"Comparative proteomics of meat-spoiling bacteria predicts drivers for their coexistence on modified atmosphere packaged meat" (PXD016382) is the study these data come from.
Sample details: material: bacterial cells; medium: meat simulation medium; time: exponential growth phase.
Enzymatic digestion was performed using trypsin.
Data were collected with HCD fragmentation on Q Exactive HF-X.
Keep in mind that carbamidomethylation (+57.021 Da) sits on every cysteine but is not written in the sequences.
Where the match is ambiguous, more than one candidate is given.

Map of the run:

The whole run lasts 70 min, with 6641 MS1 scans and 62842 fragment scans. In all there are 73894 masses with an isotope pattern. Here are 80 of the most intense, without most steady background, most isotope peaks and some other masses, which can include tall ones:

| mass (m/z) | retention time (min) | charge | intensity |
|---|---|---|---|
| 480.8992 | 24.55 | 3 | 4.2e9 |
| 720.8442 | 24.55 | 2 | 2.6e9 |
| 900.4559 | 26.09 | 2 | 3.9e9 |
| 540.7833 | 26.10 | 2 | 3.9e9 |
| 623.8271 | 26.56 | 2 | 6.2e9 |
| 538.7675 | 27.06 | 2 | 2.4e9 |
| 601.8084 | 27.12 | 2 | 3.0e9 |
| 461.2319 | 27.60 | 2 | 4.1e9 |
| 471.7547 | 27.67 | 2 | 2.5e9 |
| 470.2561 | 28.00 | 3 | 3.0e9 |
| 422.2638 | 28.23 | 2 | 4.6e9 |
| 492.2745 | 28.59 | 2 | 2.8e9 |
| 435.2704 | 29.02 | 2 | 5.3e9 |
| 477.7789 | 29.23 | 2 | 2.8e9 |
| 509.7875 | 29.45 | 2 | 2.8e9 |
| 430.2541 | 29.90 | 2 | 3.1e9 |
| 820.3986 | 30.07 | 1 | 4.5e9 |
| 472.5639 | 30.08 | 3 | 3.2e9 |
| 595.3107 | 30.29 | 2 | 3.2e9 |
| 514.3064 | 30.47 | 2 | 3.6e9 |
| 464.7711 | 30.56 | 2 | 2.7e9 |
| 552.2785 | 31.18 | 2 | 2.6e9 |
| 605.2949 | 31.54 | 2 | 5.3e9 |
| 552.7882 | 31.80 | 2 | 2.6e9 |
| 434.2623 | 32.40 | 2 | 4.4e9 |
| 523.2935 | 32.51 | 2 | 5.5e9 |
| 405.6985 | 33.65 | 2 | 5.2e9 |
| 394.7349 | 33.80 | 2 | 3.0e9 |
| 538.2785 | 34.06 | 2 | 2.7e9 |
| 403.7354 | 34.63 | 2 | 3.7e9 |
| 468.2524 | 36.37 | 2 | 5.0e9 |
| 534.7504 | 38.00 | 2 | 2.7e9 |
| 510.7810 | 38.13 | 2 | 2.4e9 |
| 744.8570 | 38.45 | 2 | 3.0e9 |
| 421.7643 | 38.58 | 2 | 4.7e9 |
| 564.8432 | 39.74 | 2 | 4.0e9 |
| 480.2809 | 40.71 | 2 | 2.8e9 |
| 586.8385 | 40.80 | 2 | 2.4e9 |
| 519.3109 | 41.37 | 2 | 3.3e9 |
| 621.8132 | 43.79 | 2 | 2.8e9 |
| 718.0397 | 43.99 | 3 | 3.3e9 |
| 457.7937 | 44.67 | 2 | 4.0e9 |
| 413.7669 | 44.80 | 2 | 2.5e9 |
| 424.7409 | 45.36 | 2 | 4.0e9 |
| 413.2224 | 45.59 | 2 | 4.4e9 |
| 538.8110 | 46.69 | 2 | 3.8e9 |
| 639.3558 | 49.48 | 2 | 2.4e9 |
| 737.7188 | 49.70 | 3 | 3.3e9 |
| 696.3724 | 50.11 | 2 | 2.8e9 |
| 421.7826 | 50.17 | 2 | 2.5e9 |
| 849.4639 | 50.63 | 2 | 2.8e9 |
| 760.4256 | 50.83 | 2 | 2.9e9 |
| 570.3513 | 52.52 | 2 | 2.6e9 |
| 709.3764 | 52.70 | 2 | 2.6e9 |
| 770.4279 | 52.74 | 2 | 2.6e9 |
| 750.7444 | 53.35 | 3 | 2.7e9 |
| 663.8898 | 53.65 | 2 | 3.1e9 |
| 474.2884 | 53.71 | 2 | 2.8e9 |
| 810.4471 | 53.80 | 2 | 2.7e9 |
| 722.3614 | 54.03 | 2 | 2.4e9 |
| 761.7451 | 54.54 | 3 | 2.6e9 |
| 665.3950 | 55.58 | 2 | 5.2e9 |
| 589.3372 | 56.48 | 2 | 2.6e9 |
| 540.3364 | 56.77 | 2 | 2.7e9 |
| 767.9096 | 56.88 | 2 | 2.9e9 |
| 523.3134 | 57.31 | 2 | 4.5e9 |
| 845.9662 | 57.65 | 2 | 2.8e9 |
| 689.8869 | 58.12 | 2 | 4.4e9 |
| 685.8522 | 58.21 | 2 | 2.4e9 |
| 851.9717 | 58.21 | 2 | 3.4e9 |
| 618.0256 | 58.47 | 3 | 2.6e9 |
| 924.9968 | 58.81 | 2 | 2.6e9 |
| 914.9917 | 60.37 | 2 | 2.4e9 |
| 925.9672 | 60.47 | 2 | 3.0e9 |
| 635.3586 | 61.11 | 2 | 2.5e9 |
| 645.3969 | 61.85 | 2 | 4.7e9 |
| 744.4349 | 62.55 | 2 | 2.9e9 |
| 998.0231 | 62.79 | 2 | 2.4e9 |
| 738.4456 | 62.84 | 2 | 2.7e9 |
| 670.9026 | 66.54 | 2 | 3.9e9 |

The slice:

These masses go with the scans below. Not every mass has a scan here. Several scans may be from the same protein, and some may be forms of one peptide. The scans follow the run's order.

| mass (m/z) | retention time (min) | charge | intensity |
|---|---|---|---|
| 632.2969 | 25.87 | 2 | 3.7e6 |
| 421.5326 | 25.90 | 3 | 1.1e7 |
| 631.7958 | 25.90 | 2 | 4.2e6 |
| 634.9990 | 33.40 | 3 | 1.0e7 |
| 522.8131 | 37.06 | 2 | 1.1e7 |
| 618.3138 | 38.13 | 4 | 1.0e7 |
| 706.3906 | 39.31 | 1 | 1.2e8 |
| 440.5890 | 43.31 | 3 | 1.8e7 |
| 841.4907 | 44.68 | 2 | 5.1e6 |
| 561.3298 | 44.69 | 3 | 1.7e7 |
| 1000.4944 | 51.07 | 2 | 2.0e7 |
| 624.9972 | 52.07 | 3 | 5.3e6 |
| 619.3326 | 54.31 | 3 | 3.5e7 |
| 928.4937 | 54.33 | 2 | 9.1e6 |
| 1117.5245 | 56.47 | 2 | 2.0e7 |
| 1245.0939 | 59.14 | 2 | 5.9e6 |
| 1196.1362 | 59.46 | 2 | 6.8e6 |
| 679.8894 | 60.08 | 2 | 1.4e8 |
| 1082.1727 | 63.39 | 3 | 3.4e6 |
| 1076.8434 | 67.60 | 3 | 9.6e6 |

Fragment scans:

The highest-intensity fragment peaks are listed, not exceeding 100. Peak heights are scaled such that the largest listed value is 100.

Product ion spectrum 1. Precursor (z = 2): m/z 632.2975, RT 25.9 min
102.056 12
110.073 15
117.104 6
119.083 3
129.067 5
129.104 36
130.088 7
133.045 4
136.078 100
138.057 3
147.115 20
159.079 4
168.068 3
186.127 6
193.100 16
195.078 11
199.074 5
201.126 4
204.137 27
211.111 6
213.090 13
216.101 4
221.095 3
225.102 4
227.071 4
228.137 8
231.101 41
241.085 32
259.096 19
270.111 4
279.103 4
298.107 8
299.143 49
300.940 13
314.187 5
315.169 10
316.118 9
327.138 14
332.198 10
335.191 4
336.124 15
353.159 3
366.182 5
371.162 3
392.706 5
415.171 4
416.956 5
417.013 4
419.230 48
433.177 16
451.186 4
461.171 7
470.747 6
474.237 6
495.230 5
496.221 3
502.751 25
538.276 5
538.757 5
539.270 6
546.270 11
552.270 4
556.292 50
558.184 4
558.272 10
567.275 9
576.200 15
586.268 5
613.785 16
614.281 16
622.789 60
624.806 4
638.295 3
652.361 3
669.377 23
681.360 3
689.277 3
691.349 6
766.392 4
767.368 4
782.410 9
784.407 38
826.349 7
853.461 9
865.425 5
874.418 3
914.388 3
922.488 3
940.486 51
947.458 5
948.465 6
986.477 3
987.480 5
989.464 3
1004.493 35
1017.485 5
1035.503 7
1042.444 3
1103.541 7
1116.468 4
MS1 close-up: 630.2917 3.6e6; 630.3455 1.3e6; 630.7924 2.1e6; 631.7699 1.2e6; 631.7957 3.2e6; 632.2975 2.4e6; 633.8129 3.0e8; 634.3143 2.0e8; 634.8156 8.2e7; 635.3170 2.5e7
Suggested sequence: EEGYDIHSQGK with an M+1 precursor
Match confidence: 0.99
From: Bifunctional ligase/repressor BirA (birA, A0AAW9K0D8)
What each peak is:
147.115,y1
204.137,y2
332.198,y3
419.230,y4
556.292,y5
669.377,y6
335.191,y6^2+
784.407,y7
392.706,y7^2+
474.237,y8^2+
1004.493,y9
502.751,y9^2+
567.275,y10^2+
259.096,b2
316.118,b3
1116.468,b10
129.104,y1-H2O
130.088,y1-NH3
186.127,y2-H2O
314.187,y3-H2O
315.169,y3-NH3
538.276,y5-H2O
539.270,y5-NH3
766.392,y7-H2O
986.477,y9-H2O
558.272,y10-H2O^2+
241.085,b2-H2O
298.107,b3-H2O
461.171,b4-H2O
576.200,b5-H2O
826.349,b7-H2O
102.056,a1
231.101,a2
622.789,precursor-H2O^2+
193.100,GY-CO internal
216.101,SQ internal
221.095,GY internal
225.102,HS internal
279.103,YD internal
336.124,GYD internal
353.159,HSQ internal
366.182,DIH internal
110.073,immonium H
136.078,immonium Y
987.480,y9-H2O isotope

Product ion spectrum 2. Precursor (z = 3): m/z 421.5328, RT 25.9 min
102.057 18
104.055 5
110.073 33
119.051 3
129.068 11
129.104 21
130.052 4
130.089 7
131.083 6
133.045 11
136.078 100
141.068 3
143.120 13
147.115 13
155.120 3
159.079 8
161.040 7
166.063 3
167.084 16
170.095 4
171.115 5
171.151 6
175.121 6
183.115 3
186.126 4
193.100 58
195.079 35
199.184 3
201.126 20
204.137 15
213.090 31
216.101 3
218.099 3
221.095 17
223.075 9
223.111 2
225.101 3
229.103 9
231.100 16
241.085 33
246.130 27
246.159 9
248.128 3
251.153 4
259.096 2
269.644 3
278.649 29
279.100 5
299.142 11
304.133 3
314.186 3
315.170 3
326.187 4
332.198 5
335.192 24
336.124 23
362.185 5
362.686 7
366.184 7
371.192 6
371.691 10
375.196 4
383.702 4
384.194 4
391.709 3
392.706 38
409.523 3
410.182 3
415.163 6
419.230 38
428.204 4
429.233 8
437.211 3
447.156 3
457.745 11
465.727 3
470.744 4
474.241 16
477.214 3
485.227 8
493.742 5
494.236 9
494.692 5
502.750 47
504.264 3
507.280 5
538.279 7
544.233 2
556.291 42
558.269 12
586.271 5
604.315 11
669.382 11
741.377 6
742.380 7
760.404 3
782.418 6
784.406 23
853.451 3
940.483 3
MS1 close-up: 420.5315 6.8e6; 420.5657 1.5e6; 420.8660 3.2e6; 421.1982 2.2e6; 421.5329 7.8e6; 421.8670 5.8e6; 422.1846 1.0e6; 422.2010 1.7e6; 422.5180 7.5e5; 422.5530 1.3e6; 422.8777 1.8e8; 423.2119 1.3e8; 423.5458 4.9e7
Suggested sequence: EEGYDIHSQGK
Match confidence: 0.99
From: Bifunctional ligase/repressor BirA (birA, A0AAW9K0D8)
What each peak is:
147.115,y1
204.137,y2
332.198,y3
419.230,y4
556.291,y5
278.649,y5^2+
669.382,y6
335.192,y6^2+
784.406,y7
392.706,y7^2+
474.241,y8^2+
502.750,y9^2+
259.096,b2
129.104,y1-H2O
130.089,y1-NH3
186.126,y2-H2O
314.186,y3-H2O
315.170,y3-NH3
538.279,y5-H2O
269.644,y5-H2O^2+
326.187,y6-H2O^2+
383.702,y7-H2O^2+
384.194,y7-NH3^2+
465.727,y8-NH3^2+
493.742,y9-H2O^2+
494.236,y9-NH3^2+
558.269,y10-H2O^2+
241.085,b2-H2O
102.057,a1
231.100,a2
193.100,GY-CO internal
216.101,SQ internal
221.095,GY internal
225.101,HS internal
251.153,IH internal
279.100,YD internal
336.124,GYD internal
366.184,DIH internal
410.182,HSQG internal
110.073,immonium H
136.078,immonium Y

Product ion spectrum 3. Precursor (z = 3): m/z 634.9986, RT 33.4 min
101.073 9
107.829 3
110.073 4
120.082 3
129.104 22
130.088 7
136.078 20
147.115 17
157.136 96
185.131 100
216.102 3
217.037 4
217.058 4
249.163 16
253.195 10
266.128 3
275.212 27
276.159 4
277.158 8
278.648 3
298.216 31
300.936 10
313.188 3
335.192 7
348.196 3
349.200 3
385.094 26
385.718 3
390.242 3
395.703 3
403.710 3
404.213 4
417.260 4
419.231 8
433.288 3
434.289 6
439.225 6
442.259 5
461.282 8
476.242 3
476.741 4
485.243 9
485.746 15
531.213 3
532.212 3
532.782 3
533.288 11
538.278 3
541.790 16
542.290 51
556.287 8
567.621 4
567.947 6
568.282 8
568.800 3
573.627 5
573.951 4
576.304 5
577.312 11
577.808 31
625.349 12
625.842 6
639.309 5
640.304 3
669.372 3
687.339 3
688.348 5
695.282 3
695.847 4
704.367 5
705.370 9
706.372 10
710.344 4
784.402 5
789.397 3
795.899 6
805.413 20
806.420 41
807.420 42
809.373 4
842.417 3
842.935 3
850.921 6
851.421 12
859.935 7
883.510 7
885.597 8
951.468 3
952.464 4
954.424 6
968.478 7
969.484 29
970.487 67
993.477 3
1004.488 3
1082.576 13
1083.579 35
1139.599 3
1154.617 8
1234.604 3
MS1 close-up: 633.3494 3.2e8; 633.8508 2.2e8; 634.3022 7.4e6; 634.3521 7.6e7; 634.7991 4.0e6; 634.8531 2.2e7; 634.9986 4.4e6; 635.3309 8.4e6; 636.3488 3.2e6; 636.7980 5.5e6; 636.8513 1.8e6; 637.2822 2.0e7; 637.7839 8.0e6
Relative to scan 2, this peptide measures about 640.40 Da heavier. Recurring here: that scan's y1, y4, y5, y5^2+, y6, y6^2+ and y7.
Suggested sequence: AIQSLKEEGYDIHSQGK
Match confidence: 0.99
From: Bifunctional ligase/repressor BirA (birA, A0AAW9K0D8)
What each peak is:
147.115,y1
419.231,y4
556.287,y5
278.648,y5^2+
669.372,y6
335.192,y6^2+
784.402,y7
1004.488,y9
695.847,y12^2+
795.899,y14^2+
859.935,y15^2+
185.131,b2
313.188,b3
385.718,b7^2+
1234.604,b11
129.104,y1-H2O
130.088,y1-NH3
538.278,y5-H2O
687.339,y12-NH3^2+
850.921,y15-H2O^2+
851.421,y15-NH3^2+
157.136,a2
101.073,immonium Q
110.073,immonium H
136.078,immonium Y

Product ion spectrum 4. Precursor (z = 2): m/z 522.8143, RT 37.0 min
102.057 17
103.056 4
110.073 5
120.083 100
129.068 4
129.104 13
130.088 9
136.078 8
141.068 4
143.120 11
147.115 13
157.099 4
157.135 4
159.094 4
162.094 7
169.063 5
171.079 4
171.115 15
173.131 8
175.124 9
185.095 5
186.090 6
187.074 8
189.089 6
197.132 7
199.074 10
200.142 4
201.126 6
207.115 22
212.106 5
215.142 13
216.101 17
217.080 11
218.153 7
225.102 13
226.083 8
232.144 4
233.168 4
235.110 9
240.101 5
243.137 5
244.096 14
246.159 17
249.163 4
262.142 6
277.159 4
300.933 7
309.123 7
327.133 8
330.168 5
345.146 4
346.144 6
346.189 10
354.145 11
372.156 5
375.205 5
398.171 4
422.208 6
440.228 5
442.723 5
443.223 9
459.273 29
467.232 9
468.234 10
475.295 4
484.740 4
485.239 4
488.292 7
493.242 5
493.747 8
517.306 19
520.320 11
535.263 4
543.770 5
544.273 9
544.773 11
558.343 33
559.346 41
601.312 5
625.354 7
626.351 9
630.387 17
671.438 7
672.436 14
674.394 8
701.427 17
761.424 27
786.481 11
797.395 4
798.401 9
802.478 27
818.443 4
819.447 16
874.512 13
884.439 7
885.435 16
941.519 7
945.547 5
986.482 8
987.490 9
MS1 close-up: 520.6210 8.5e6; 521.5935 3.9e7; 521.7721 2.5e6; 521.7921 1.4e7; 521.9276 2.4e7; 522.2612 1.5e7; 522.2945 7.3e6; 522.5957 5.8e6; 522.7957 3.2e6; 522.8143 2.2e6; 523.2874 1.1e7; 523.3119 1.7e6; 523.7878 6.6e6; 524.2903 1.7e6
Suggested sequence: VAISAQLNTK
Match confidence: 0.90
From: Bifunctional ligase/repressor BirA (birA, A0AAW9K0D8)
What each peak is:
147.115,y1
475.295,y4
674.394,y6
761.424,y7
874.512,y8
945.547,y9
171.115,b2
129.104,y1-H2O
130.088,y1-NH3
143.120,a2
Another precursor seems to contribute: NETALGLEAK, 2+, precursor 523.28. Ions: y2 218.153, b2 244.096, b3 345.146, y5 517.306, y6 630.387, y7 701.427, y8 802.478

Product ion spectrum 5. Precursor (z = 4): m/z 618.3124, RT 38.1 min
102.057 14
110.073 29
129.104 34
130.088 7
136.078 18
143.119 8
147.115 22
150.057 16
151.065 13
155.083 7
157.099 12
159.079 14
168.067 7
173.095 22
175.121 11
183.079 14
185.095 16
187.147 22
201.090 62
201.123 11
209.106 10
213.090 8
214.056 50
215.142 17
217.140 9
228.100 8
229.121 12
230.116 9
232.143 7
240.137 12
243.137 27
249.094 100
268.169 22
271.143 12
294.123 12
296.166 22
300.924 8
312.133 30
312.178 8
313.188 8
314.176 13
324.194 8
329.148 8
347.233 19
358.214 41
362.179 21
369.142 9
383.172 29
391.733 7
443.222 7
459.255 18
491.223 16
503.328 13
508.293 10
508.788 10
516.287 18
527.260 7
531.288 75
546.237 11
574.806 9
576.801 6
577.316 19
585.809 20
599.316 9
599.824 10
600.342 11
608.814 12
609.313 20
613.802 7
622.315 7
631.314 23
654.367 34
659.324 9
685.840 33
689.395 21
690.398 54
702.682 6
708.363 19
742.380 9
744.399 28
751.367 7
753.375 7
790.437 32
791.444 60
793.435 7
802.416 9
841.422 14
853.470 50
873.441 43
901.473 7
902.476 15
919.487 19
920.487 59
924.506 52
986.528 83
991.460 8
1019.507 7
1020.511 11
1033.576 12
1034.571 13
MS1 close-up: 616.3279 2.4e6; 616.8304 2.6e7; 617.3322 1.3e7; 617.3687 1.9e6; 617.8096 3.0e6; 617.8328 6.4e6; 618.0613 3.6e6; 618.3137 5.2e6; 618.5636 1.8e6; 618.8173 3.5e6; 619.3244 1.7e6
Suggested sequence: TGSTPSKEPGALHQLNDNYFHR with an M+1 precursor
Match confidence: 0.85
From: Putative pyruvate, phosphate dikinase regulatory protein (RAK27_04905, A0AAW9K6T9)
What each peak is:
175.121,y1
312.178,y2
459.255,y3
622.315,y4
841.422,y14^2+
708.363,y18^3+
159.079,b2
659.324,b7
443.222,b9^2+
228.100,b3-H2O
329.148,b4-H2O
744.399,b15-NH3^2+
613.802,precursor-NH3^4+
102.057,immonium E
110.073,immonium H
136.078,immonium Y

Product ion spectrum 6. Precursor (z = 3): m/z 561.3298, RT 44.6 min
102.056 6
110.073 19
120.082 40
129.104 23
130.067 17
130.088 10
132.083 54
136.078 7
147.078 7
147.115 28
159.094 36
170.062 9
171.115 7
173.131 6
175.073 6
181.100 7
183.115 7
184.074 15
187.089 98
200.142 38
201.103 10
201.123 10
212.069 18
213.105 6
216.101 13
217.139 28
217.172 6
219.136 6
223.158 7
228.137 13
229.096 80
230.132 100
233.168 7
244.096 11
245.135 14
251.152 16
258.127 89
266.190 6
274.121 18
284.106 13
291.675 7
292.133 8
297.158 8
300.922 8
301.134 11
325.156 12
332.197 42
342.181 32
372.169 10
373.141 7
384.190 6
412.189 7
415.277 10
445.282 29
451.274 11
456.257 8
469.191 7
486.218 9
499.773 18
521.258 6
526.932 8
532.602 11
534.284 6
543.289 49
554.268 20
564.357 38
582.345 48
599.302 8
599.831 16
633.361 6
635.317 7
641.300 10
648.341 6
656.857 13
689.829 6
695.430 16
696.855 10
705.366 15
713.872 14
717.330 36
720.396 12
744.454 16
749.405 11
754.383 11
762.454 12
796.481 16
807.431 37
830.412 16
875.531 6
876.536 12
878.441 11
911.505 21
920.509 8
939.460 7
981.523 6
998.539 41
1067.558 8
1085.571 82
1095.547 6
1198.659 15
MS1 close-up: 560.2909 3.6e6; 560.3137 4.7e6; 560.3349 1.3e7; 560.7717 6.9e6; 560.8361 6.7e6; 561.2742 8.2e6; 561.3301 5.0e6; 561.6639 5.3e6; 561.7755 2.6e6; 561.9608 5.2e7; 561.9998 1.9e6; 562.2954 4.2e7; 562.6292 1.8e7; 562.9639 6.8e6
Suggested sequence: HLTVLPTISSTNTVAK
Match confidence: 0.90
From: Bifunctional ligase/repressor BirA (birA, A0AAW9K0D8)
What each peak is:
147.115,y1
633.361,y6
720.396,y7
807.431,y8
920.509,y9
251.152,b2
451.274,b4
564.357,b5
762.454,b7
875.531,b8
129.104,y1-H2O
130.088,y1-NH3
200.142,y2-H2O
201.123,y2-NH3
744.454,b7-H2O
223.158,a2
110.073,immonium H

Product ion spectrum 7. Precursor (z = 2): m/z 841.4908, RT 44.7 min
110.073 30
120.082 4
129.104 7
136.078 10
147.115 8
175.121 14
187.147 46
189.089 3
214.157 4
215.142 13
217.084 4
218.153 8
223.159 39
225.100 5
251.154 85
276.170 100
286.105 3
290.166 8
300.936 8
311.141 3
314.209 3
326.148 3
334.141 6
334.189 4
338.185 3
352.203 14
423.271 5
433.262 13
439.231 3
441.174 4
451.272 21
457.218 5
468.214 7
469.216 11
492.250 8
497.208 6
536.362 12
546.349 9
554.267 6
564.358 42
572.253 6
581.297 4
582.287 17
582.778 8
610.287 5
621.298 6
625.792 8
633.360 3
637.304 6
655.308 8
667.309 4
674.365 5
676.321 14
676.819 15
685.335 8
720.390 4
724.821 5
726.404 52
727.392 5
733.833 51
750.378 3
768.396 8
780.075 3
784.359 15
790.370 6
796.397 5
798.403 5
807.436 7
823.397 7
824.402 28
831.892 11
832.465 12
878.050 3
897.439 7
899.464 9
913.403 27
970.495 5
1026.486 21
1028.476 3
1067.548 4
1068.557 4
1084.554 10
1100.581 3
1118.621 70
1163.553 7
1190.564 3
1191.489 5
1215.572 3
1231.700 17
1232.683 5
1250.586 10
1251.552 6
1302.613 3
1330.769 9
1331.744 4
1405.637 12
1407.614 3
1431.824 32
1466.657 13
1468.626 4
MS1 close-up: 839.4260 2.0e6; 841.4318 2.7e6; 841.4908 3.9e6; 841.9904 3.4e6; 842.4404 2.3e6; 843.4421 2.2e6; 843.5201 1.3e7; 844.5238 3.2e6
The same neutral mass as scan 6, in a different charge state and at about the same time. The peaks in common include scan 6's b2, b4, b5, y1, y6 and y8.
Suggested sequence: HLTVLPTISSTNTVAK
Match confidence: 0.99
From: Bifunctional ligase/repressor BirA (birA, A0AAW9K0D8)
What each peak is:
147.115,y1
218.153,y2
633.360,y6
807.436,y8
1118.621,y11
1231.700,y12
1330.769,y13
1431.824,y14
251.154,b2
352.203,b3
451.272,b4
564.358,b5
129.104,y1-H2O
334.189,b3-H2O
433.262,b4-H2O
546.349,b5-H2O
223.159,a2
536.362,a5
314.209,LTV internal
110.073,immonium H

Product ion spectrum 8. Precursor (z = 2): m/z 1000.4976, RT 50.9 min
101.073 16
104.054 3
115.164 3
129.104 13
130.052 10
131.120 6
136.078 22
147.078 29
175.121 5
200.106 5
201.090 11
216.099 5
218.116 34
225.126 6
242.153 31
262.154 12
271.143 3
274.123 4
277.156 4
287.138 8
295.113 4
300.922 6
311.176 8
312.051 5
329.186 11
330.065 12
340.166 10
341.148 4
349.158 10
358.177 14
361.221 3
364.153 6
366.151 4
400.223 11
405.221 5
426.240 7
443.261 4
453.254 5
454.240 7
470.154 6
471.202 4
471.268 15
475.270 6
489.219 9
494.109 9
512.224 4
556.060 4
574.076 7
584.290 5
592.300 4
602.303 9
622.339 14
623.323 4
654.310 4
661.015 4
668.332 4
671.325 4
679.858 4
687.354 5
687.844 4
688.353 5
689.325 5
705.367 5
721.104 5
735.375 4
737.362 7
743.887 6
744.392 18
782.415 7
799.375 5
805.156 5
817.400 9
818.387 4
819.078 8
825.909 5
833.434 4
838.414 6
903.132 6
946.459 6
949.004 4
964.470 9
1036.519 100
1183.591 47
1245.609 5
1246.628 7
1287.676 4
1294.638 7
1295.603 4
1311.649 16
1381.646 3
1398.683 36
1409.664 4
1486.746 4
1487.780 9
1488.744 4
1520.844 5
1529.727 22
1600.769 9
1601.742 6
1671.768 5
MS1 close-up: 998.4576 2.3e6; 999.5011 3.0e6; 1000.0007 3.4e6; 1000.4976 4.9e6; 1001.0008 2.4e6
Suggested sequence: LSQAAMSQFPTTDFNVSR
Match confidence: 0.95
From: Putative pyruvate, phosphate dikinase regulatory protein (RAK27_04905, A0AAW9K6T9)
What each peak is:
175.121,y1
262.154,y2
361.221,y3
475.270,y4
622.339,y5
737.362,y6
838.414,y7
1036.519,y9
1183.591,y10
592.300,y10^2+
1311.649,y11
1398.683,y12
1529.727,y13
1600.769,y14
329.186,b3
400.223,b4
471.268,b5
602.303,b6
817.400,b8
964.470,b9
1294.638,y11-NH3
1381.646,y12-NH3
311.176,b3-H2O
453.254,b5-H2O
454.240,b5-NH3
584.290,b6-H2O
671.325,b7-H2O
946.459,b9-H2O
1245.609,b12-H2O
200.106,QA internal
216.099,SQ internal
271.143,QAA internal
287.138,SQA internal
358.177,SQAA internal
364.153,TDF internal
101.073,immonium Q
104.054,immonium M

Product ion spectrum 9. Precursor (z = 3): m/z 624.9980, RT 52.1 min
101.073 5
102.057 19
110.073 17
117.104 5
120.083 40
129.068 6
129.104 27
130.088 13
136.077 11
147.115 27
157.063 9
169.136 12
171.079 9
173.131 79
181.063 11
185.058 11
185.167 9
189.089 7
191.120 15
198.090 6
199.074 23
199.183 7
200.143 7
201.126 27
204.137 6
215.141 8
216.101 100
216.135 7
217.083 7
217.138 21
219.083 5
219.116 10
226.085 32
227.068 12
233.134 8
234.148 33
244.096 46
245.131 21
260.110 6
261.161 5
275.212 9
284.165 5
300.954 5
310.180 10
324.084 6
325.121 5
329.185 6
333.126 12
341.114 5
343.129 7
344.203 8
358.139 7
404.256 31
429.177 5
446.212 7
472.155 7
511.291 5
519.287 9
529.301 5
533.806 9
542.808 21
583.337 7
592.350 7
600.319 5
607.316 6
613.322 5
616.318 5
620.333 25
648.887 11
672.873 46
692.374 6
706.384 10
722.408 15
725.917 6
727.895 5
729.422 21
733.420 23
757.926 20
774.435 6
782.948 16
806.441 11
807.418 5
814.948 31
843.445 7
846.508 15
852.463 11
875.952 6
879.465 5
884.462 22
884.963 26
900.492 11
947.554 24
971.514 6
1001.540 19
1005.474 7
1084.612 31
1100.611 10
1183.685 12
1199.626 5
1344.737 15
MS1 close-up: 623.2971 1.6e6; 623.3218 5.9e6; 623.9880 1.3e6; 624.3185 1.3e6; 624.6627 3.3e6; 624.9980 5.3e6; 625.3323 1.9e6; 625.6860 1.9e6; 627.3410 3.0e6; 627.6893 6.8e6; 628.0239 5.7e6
Suggested sequence: NENAM[Oxidation]IVHTLITDGLSK with an M+1 precursor
Match confidence: 0.99
From: Putative pyruvate, phosphate dikinase regulatory protein (RAK27_04905, A0AAW9K6T9)
What each peak is:
147.115,y1
234.148,y2
404.256,y4
519.287,y5
620.333,y6
733.420,y7
846.508,y8
947.554,y9
1084.612,y10
542.808,y10^2+
1183.685,y11
592.350,y11^2+
648.887,y12^2+
722.408,y13^2+
757.926,y14^2+
814.948,y15^2+
879.465,y16^2+
244.096,b2
358.139,b3
429.177,b4
129.104,y1-H2O
130.088,y1-NH3
216.135,y2-H2O
533.806,y10-H2O^2+
583.337,y11-H2O^2+
782.948,y15-CH4SO^2+
806.441,y15-NH3^2+
226.085,b2-H2O
227.068,b2-NH3
341.114,b3-NH3
216.101,a2
173.131,LS-CO internal
189.089,TD-CO internal
199.074,TD-H2O internal
201.126,LS internal
215.141,TL internal
217.083,TD internal
219.083,AM[Oxidation] internal
333.126,NAM[Oxidation] internal
446.212,NAM[Oxidation]I internal
102.057,immonium E
110.073,immonium H

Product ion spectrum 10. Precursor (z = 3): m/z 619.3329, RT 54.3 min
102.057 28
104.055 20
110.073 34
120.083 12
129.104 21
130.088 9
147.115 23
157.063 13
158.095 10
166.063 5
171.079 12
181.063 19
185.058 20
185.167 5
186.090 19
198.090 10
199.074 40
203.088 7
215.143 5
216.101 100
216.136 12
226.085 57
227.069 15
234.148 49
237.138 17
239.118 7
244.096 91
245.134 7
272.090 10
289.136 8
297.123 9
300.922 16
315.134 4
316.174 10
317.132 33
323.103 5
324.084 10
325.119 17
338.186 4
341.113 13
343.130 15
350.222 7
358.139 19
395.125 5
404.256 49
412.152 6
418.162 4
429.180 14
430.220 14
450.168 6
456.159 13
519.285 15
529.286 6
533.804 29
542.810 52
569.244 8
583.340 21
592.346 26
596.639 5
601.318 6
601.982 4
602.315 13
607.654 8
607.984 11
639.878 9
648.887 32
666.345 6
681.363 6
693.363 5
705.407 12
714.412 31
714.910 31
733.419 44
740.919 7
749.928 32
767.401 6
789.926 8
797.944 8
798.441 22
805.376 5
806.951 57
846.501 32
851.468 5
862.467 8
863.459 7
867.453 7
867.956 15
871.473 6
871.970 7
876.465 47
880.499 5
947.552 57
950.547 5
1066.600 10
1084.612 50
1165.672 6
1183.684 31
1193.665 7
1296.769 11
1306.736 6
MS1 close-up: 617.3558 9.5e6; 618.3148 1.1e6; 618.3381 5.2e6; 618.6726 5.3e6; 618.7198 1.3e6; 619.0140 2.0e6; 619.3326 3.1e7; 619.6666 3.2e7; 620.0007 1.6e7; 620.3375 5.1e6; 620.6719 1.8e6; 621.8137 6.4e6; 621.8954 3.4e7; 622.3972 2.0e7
Suggested sequence: NENAMIVHTLITDGLSK
Match confidence: 0.99
From: Putative pyruvate, phosphate dikinase regulatory protein (RAK27_04905, A0AAW9K6T9)
What each peak is:
147.115,y1
234.148,y2
404.256,y4
519.285,y5
733.419,y7
846.501,y8
947.552,y9
1084.612,y10
542.810,y10^2+
1183.684,y11
592.346,y11^2+
1296.769,y12
648.887,y12^2+
714.412,y13^2+
749.928,y14^2+
806.951,y15^2+
871.473,y16^2+
244.096,b2
358.139,b3
429.180,b4
129.104,y1-H2O
130.088,y1-NH3
216.136,y2-H2O
1066.600,y10-H2O
533.804,y10-H2O^2+
1165.672,y11-H2O
583.340,y11-H2O^2+
639.878,y12-H2O^2+
705.407,y13-H2O^2+
740.919,y14-H2O^2+
797.944,y15-H2O^2+
798.441,y15-NH3^2+
862.467,y16-H2O^2+
226.085,b2-H2O
227.069,b2-NH3
341.113,b3-NH3
412.152,b4-NH3
216.101,a2
158.095,NA-CO internal
186.090,NA internal
203.088,AM internal
215.143,TL internal
237.138,VH internal
239.118,HT internal
245.134,MI internal
297.123,ENA-H2O internal
315.134,ENA internal
316.174,AMI internal
317.132,NAM internal
338.186,VHT internal
350.222,IVH internal
430.220,NAMI internal
102.057,immonium E
104.055,immonium M
110.073,immonium H
714.910,y13^2+ isotope
871.970,y16^2+ isotope

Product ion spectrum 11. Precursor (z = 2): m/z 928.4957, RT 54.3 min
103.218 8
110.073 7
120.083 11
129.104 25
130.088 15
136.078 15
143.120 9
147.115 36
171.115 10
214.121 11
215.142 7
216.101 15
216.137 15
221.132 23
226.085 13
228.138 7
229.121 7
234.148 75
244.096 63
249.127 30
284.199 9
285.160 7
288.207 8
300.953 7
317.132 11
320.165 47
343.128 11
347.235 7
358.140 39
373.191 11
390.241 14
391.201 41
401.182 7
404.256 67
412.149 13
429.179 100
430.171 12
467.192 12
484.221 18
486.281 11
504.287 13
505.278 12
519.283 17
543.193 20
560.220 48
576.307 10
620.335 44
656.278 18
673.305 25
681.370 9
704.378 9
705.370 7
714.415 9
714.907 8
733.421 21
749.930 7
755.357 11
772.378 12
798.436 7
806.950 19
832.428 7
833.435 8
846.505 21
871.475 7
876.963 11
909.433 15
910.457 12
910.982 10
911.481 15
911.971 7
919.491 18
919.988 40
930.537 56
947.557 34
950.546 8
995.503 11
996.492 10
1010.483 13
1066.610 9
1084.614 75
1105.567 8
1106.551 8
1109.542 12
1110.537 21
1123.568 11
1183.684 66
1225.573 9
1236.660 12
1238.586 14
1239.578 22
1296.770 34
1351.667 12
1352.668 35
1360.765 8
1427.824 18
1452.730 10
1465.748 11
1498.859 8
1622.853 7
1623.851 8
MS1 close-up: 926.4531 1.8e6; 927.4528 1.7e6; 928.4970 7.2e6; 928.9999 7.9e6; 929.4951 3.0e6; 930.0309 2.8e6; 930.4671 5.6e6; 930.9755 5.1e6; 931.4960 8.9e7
The same neutral mass as scan 10, at another charge and at about the same time. Recurring here: that scan's y9, y10, y11, y12, y13^2+, y14^2+, y15^2+ and y16^2+.
Suggested sequence: NENAMIVHTLITDGLSK
Match confidence: 0.99
From: Putative pyruvate, phosphate dikinase regulatory protein (RAK27_04905, A0AAW9K6T9)
What each peak is:
147.115,y1
234.148,y2
347.235,y3
404.256,y4
519.283,y5
620.335,y6
733.421,y7
846.505,y8
947.557,y9
1084.614,y10
1183.684,y11
1296.770,y12
1427.824,y13
714.415,y13^2+
1498.859,y14
749.930,y14^2+
806.950,y15^2+
871.475,y16^2+
244.096,b2
358.140,b3
429.179,b4
560.220,b5
673.305,b6
772.378,b7
909.433,b8
1010.483,b9
1123.568,b10
1236.660,b11
1452.730,b13
1622.853,b15
129.104,y1-H2O
130.088,y1-NH3
216.137,y2-H2O
930.537,y9-NH3
1066.610,y10-H2O
798.436,y15-NH3^2+
226.085,b2-H2O
412.149,b4-NH3
543.193,b5-NH3
656.278,b6-NH3
755.357,b7-NH3
1105.567,b10-H2O
1106.551,b10-NH3
216.101,a2
401.182,a4
919.491,precursor-H2O^2+
919.988,precursor-NH3^2+
143.120,GL-CO internal
171.115,GL internal
215.142,TL internal
317.132,NAM internal
110.073,immonium H
1623.851,b15 isotope
Another precursor seems to contribute: TFAAILENYQQADGSVK, 2+, precursor 927.98. Ions: b2 249.127, b3 320.165, y4 390.241, b4 391.201, b5 504.287, y6 576.307, y8 832.428, y10 1109.542, y11 1238.586, y12 1351.667

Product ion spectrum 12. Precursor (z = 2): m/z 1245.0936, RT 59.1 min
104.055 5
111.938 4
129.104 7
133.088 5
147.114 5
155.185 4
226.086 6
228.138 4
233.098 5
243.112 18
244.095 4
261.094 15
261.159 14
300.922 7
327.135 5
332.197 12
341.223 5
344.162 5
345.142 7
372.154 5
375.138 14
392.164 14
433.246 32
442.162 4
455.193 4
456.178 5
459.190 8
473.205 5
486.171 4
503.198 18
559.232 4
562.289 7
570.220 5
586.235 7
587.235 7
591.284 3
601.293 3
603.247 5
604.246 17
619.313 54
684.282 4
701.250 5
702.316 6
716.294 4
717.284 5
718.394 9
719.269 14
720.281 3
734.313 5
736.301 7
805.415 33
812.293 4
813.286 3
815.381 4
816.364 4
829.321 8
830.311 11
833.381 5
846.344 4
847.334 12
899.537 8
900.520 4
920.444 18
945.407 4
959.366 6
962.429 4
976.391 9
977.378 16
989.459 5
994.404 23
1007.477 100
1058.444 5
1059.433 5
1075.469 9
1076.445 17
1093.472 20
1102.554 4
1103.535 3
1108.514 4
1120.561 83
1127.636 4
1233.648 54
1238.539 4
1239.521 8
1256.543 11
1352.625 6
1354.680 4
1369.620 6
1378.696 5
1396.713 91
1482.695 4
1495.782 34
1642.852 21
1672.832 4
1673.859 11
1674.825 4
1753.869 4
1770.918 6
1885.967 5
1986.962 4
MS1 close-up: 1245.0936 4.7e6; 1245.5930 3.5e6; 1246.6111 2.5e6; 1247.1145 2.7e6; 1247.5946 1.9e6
Suggested sequence: MENQTDQFVYIISDSVGETANK
Match confidence: 0.99
From: Putative pyruvate, phosphate dikinase regulatory protein (RAK27_04905, A0AAW9K6T9)
What each peak is:
147.114,y1
261.159,y2
332.197,y3
433.246,y4
562.289,y5
619.313,y6
805.415,y8
920.444,y9
1007.477,y10
1120.561,y11
1233.648,y12
1396.713,y13
1495.782,y14
1642.852,y15
1770.918,y16
261.094,b2
375.138,b3
503.198,b4
604.246,b5
719.269,b6
847.334,b7
994.404,b8
1093.472,b9
1256.543,b10
1369.620,b11
129.104,y1-H2O
989.459,y10-H2O
1102.554,y11-H2O
1103.535,y11-NH3
1378.696,y13-H2O
486.171,b4-NH3
586.235,b5-H2O
829.321,b7-H2O
830.311,b7-NH3
976.391,b8-H2O
977.378,b8-NH3
1075.469,b9-H2O
1076.445,b9-NH3
1238.539,b10-H2O
1239.521,b10-NH3
233.098,a2
226.086,EN-H2O internal
243.112,NQ internal
244.095,EN internal
327.135,QTD-H2O internal
344.162,NQT internal
345.142,QTD internal
372.154,ENQ internal
459.190,NQTD internal
473.205,ENQT internal
104.055,immonium M

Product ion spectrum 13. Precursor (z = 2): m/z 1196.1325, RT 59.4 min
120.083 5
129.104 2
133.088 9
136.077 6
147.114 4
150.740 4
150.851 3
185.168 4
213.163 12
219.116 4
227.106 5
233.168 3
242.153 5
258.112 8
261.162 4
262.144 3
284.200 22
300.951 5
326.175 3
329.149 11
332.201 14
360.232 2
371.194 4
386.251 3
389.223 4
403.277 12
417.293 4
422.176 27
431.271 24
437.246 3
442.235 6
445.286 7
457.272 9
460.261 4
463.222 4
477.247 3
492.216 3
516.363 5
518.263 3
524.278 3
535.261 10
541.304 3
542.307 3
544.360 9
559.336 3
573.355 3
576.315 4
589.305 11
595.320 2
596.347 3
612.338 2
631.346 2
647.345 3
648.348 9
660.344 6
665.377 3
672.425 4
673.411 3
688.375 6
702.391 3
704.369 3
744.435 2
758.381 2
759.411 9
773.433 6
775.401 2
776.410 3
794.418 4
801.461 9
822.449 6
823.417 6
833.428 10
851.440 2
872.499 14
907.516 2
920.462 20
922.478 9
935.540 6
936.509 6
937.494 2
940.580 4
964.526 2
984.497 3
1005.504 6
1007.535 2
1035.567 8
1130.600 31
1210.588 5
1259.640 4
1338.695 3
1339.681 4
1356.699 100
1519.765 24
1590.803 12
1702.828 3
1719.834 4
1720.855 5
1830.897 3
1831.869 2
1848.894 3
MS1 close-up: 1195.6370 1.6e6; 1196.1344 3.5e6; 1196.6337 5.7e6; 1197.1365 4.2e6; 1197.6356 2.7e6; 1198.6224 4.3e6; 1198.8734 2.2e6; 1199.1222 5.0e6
Suggested sequence: VLAFIQEAYPEPISGQLICDK
Match confidence: 0.99
From: Bifunctional ligase/repressor BirA (birA, A0AAW9K0D8)
What each peak is:
147.114,y1
262.144,y2
422.176,y3
535.261,y4
648.348,y5
776.410,y6
833.428,y7
920.462,y8
1130.600,y10
1259.640,y11
1356.699,y12
1519.765,y13
1590.803,y14
1719.834,y15
213.163,b2
284.200,b3
431.271,b4
544.360,b5
801.461,b7
872.499,b8
1035.567,b9
129.104,y1-H2O
1338.695,y12-H2O
1339.681,y12-NH3
1702.828,y15-NH3
1830.897,y16-NH3
185.168,a2
403.277,a4
516.363,a5
219.116,AF internal
227.106,PE internal
233.168,FI-CO internal
242.153,IQ internal
258.112,QE internal
261.162,FI internal
329.149,QEA internal
332.201,LAF internal
371.194,IQE internal
389.223,FIQ internal
437.246,PEPI internal
442.235,IQEA internal
445.286,LAFI internal
460.261,AFIQ internal
492.216,QEAY internal
524.278,PEPIS internal
596.347,PISGQL internal
120.083,immonium F
136.077,immonium Y

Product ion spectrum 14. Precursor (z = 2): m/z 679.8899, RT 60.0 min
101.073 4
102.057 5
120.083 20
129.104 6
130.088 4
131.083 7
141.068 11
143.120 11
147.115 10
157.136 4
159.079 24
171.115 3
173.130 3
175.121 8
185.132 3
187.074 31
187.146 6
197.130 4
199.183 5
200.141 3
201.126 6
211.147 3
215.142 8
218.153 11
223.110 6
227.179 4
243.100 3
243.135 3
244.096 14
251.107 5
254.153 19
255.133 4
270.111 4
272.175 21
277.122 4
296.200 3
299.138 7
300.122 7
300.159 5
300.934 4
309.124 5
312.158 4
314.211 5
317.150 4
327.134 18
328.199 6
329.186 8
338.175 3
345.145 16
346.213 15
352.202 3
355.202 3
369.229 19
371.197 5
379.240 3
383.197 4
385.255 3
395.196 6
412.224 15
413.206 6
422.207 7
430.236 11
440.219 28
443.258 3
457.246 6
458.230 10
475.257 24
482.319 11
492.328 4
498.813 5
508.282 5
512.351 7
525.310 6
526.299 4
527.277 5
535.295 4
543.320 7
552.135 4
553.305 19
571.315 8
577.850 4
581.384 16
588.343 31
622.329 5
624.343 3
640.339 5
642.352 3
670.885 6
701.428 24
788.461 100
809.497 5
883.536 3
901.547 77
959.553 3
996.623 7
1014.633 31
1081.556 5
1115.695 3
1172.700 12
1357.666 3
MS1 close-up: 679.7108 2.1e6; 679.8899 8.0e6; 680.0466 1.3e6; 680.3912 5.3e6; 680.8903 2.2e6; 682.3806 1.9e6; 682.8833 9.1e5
Suggested sequence: GEGTLLSILEQAK
Match confidence: 0.99
From: Putative pyruvate, phosphate dikinase regulatory protein (RAK27_04905, A0AAW9K6T9)
What each peak is:
147.115,y1
218.153,y2
346.213,y3
475.257,y4
588.343,y5
701.428,y6
788.461,y7
901.547,y8
1014.633,y9
1172.700,y11
187.074,b2
244.096,b3
345.145,b4
458.230,b5
571.315,b6
129.104,y1-H2O
130.088,y1-NH3
200.141,y2-H2O
201.126,y2-NH3
329.186,y3-NH3
457.246,y4-H2O
883.536,y8-H2O
996.623,y9-H2O
498.813,y9-H2O^2+
577.850,y11-H2O^2+
327.134,b4-H2O
440.219,b5-H2O
553.305,b6-H2O
640.339,b7-H2O
159.079,a2
317.150,a4
430.236,a5
543.320,a6
670.885,precursor-H2O^2+
187.146,TL-CO internal
197.130,TL-H2O internal
199.183,LL-CO internal
215.142,TL internal
227.179,LL internal
243.135,LE internal
296.200,LLS-H2O internal
314.211,LLS internal
371.197,LEQ internal
443.258,SILE internal
101.073,immonium Q
102.057,immonium E

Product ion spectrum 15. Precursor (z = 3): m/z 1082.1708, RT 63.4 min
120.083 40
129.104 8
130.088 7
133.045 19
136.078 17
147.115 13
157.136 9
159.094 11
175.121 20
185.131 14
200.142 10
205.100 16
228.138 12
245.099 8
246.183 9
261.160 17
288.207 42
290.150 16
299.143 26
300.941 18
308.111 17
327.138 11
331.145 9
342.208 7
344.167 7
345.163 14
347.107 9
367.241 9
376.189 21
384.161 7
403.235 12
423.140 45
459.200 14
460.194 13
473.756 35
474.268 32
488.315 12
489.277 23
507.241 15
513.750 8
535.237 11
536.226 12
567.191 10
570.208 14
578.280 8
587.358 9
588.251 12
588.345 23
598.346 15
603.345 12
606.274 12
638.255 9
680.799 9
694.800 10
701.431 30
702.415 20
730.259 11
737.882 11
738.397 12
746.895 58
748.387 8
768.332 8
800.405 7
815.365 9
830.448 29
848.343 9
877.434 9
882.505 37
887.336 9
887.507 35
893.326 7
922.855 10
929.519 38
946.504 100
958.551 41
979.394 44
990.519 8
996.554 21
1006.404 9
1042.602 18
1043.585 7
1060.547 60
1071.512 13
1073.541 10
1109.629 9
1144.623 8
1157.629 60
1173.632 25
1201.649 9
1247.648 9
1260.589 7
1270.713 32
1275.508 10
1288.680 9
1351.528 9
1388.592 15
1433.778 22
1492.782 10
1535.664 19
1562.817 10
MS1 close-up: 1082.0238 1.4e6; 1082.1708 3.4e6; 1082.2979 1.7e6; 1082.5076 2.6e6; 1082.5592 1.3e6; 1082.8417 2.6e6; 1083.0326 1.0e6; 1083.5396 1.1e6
Suggested sequence: IACDFCQEHNLFCFDLLNPM[Oxidation]VDEIVK with an M+1 precursor
Match confidence: 0.99
From: Putative pyruvate, phosphate dikinase regulatory protein (RAK27_04905, A0AAW9K6T9)
What each peak is:
147.115,y1
246.183,y2
488.315,y4
603.345,y5
702.415,y6
946.504,y8
473.756,y8^2+
1060.547,y9
1173.632,y10
185.131,b2
345.163,b3
460.194,b4
1275.508,b10
638.255,b10^2+
1388.592,b11
694.800,b11^2+
1535.664,b12
768.332,b12^2+
848.343,b13^2+
979.394,b15^2+
129.104,y1-H2O
130.088,y1-NH3
882.505,y8-CH4SO
996.554,y9-CH4SO
1109.629,y10-CH4SO
157.136,a2
342.208,DLL internal
344.167,PM[Oxidation]V internal
347.107,ACD internal
376.189,FDL internal
423.140,CDF internal
459.200,PM[Oxidation]VD internal
489.277,FDLL internal
535.237,NLFC internal
536.226,CFDL internal
570.208,FCFD internal
120.083,immonium F
133.045,immonium C(cam)

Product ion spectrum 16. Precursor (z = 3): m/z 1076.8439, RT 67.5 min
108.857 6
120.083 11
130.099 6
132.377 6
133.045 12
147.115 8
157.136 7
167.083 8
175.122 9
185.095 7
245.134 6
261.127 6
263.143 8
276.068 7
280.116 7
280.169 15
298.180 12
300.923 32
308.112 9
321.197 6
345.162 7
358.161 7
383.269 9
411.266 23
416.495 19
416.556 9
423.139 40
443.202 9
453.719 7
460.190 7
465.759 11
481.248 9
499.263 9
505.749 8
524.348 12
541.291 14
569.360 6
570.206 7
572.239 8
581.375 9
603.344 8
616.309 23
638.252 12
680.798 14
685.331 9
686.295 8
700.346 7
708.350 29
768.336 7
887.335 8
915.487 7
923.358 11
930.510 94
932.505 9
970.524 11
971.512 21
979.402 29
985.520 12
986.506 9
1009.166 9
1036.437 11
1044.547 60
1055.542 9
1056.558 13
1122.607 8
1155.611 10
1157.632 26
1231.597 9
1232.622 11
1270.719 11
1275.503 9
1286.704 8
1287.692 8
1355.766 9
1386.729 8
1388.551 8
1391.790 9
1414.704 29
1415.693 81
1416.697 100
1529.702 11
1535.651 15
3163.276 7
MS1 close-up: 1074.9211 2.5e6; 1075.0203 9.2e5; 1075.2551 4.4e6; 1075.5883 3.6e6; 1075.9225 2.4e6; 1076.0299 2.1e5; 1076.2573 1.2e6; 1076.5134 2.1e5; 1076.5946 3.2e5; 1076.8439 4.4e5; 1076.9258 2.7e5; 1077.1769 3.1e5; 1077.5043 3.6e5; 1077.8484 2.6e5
Suggested sequence: IACDFCQEHNLFCFDLLNPMVDEIVK with an M+1 precursor
Match confidence: 0.90
From: Putative pyruvate, phosphate dikinase regulatory protein (RAK27_04905, A0AAW9K6T9)
What each peak is:
147.115,y1
603.344,y5
930.510,y8
465.759,y8^2+
1044.547,y9
1157.632,y10
1270.719,y11
345.162,b3
460.190,b4
1275.503,b10
638.252,b10^2+
1535.651,b12
768.336,b12^2+
979.402,b15^2+
686.295,b11-NH3^2+
157.136,a2
358.161,DEI internal
423.139,CDF internal
443.202,PMVD internal
570.206,FCFD internal
572.239,PMVDE internal
685.331,PMVDEI internal
120.083,immonium F
133.045,immonium C(cam)

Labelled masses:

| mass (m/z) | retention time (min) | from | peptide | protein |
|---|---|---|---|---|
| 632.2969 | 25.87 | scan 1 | EEGYDIHSQGK with an M+1 precursor | birA |
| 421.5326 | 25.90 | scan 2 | EEGYDIHSQGK | birA |
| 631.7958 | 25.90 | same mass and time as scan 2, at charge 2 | EEGYDIHSQGK | birA |
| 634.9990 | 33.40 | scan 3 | AIQSLKEEGYDIHSQGK | birA |
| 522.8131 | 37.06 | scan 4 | VAISAQLNTK | birA |
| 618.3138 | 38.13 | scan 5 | TGSTPSKEPGALHQLNDNYFHR with an M+1 precursor | Putative pyruvate, phosphate dikinase regulatory protein (A0AAW9K6T9) |
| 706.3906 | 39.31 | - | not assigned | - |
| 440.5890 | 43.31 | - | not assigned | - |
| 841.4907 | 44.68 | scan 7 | HLTVLPTISSTNTVAK | birA |
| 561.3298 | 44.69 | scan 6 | HLTVLPTISSTNTVAK | birA |
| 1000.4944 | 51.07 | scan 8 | LSQAAMSQFPTTDFNVSR | Putative pyruvate, phosphate dikinase regulatory protein (A0AAW9K6T9) |
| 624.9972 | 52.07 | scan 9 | NENAM[Oxidation]IVHTLITDGLSK with an M+1 precursor | Putative pyruvate, phosphate dikinase regulatory protein (A0AAW9K6T9) |
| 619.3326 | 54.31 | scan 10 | NENAMIVHTLITDGLSK | Putative pyruvate, phosphate dikinase regulatory protein (A0AAW9K6T9) |
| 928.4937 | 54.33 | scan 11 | NENAMIVHTLITDGLSK | Putative pyruvate, phosphate dikinase regulatory protein (A0AAW9K6T9) |
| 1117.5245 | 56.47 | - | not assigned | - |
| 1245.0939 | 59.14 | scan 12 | MENQTDQFVYIISDSVGETANK | Putative pyruvate, phosphate dikinase regulatory protein (A0AAW9K6T9) |
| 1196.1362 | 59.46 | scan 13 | VLAFIQEAYPEPISGQLICDK | birA |
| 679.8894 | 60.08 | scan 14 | GEGTLLSILEQAK | Putative pyruvate, phosphate dikinase regulatory protein (A0AAW9K6T9) |
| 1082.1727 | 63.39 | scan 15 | IACDFCQEHNLFCFDLLNPM[Oxidation]VDEIVK with an M+1 precursor | Putative pyruvate, phosphate dikinase regulatory protein (A0AAW9K6T9) |
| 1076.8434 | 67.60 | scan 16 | IACDFCQEHNLFCFDLLNPMVDEIVK with an M+1 precursor | Putative pyruvate, phosphate dikinase regulatory protein (A0AAW9K6T9) |

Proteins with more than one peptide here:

- Scans 1, 2, 3, 4, 6, 7 and 13: 5 peptides of Bifunctional ligase/repressor BirA (birA, A0AAW9K0D8). These scans cover residues 8-28, 39-55, 68-77 and 82-97 of its 329 residues.
- Scans 5, 8, 9, 10, 11, 12, 14, 15 and 16: 6 peptides of Putative pyruvate, phosphate dikinase regulatory protein (RAK27_04905, A0AAW9K6T9). These scans cover residues 1-40, 46-101 and 103-124 of its 276 residues.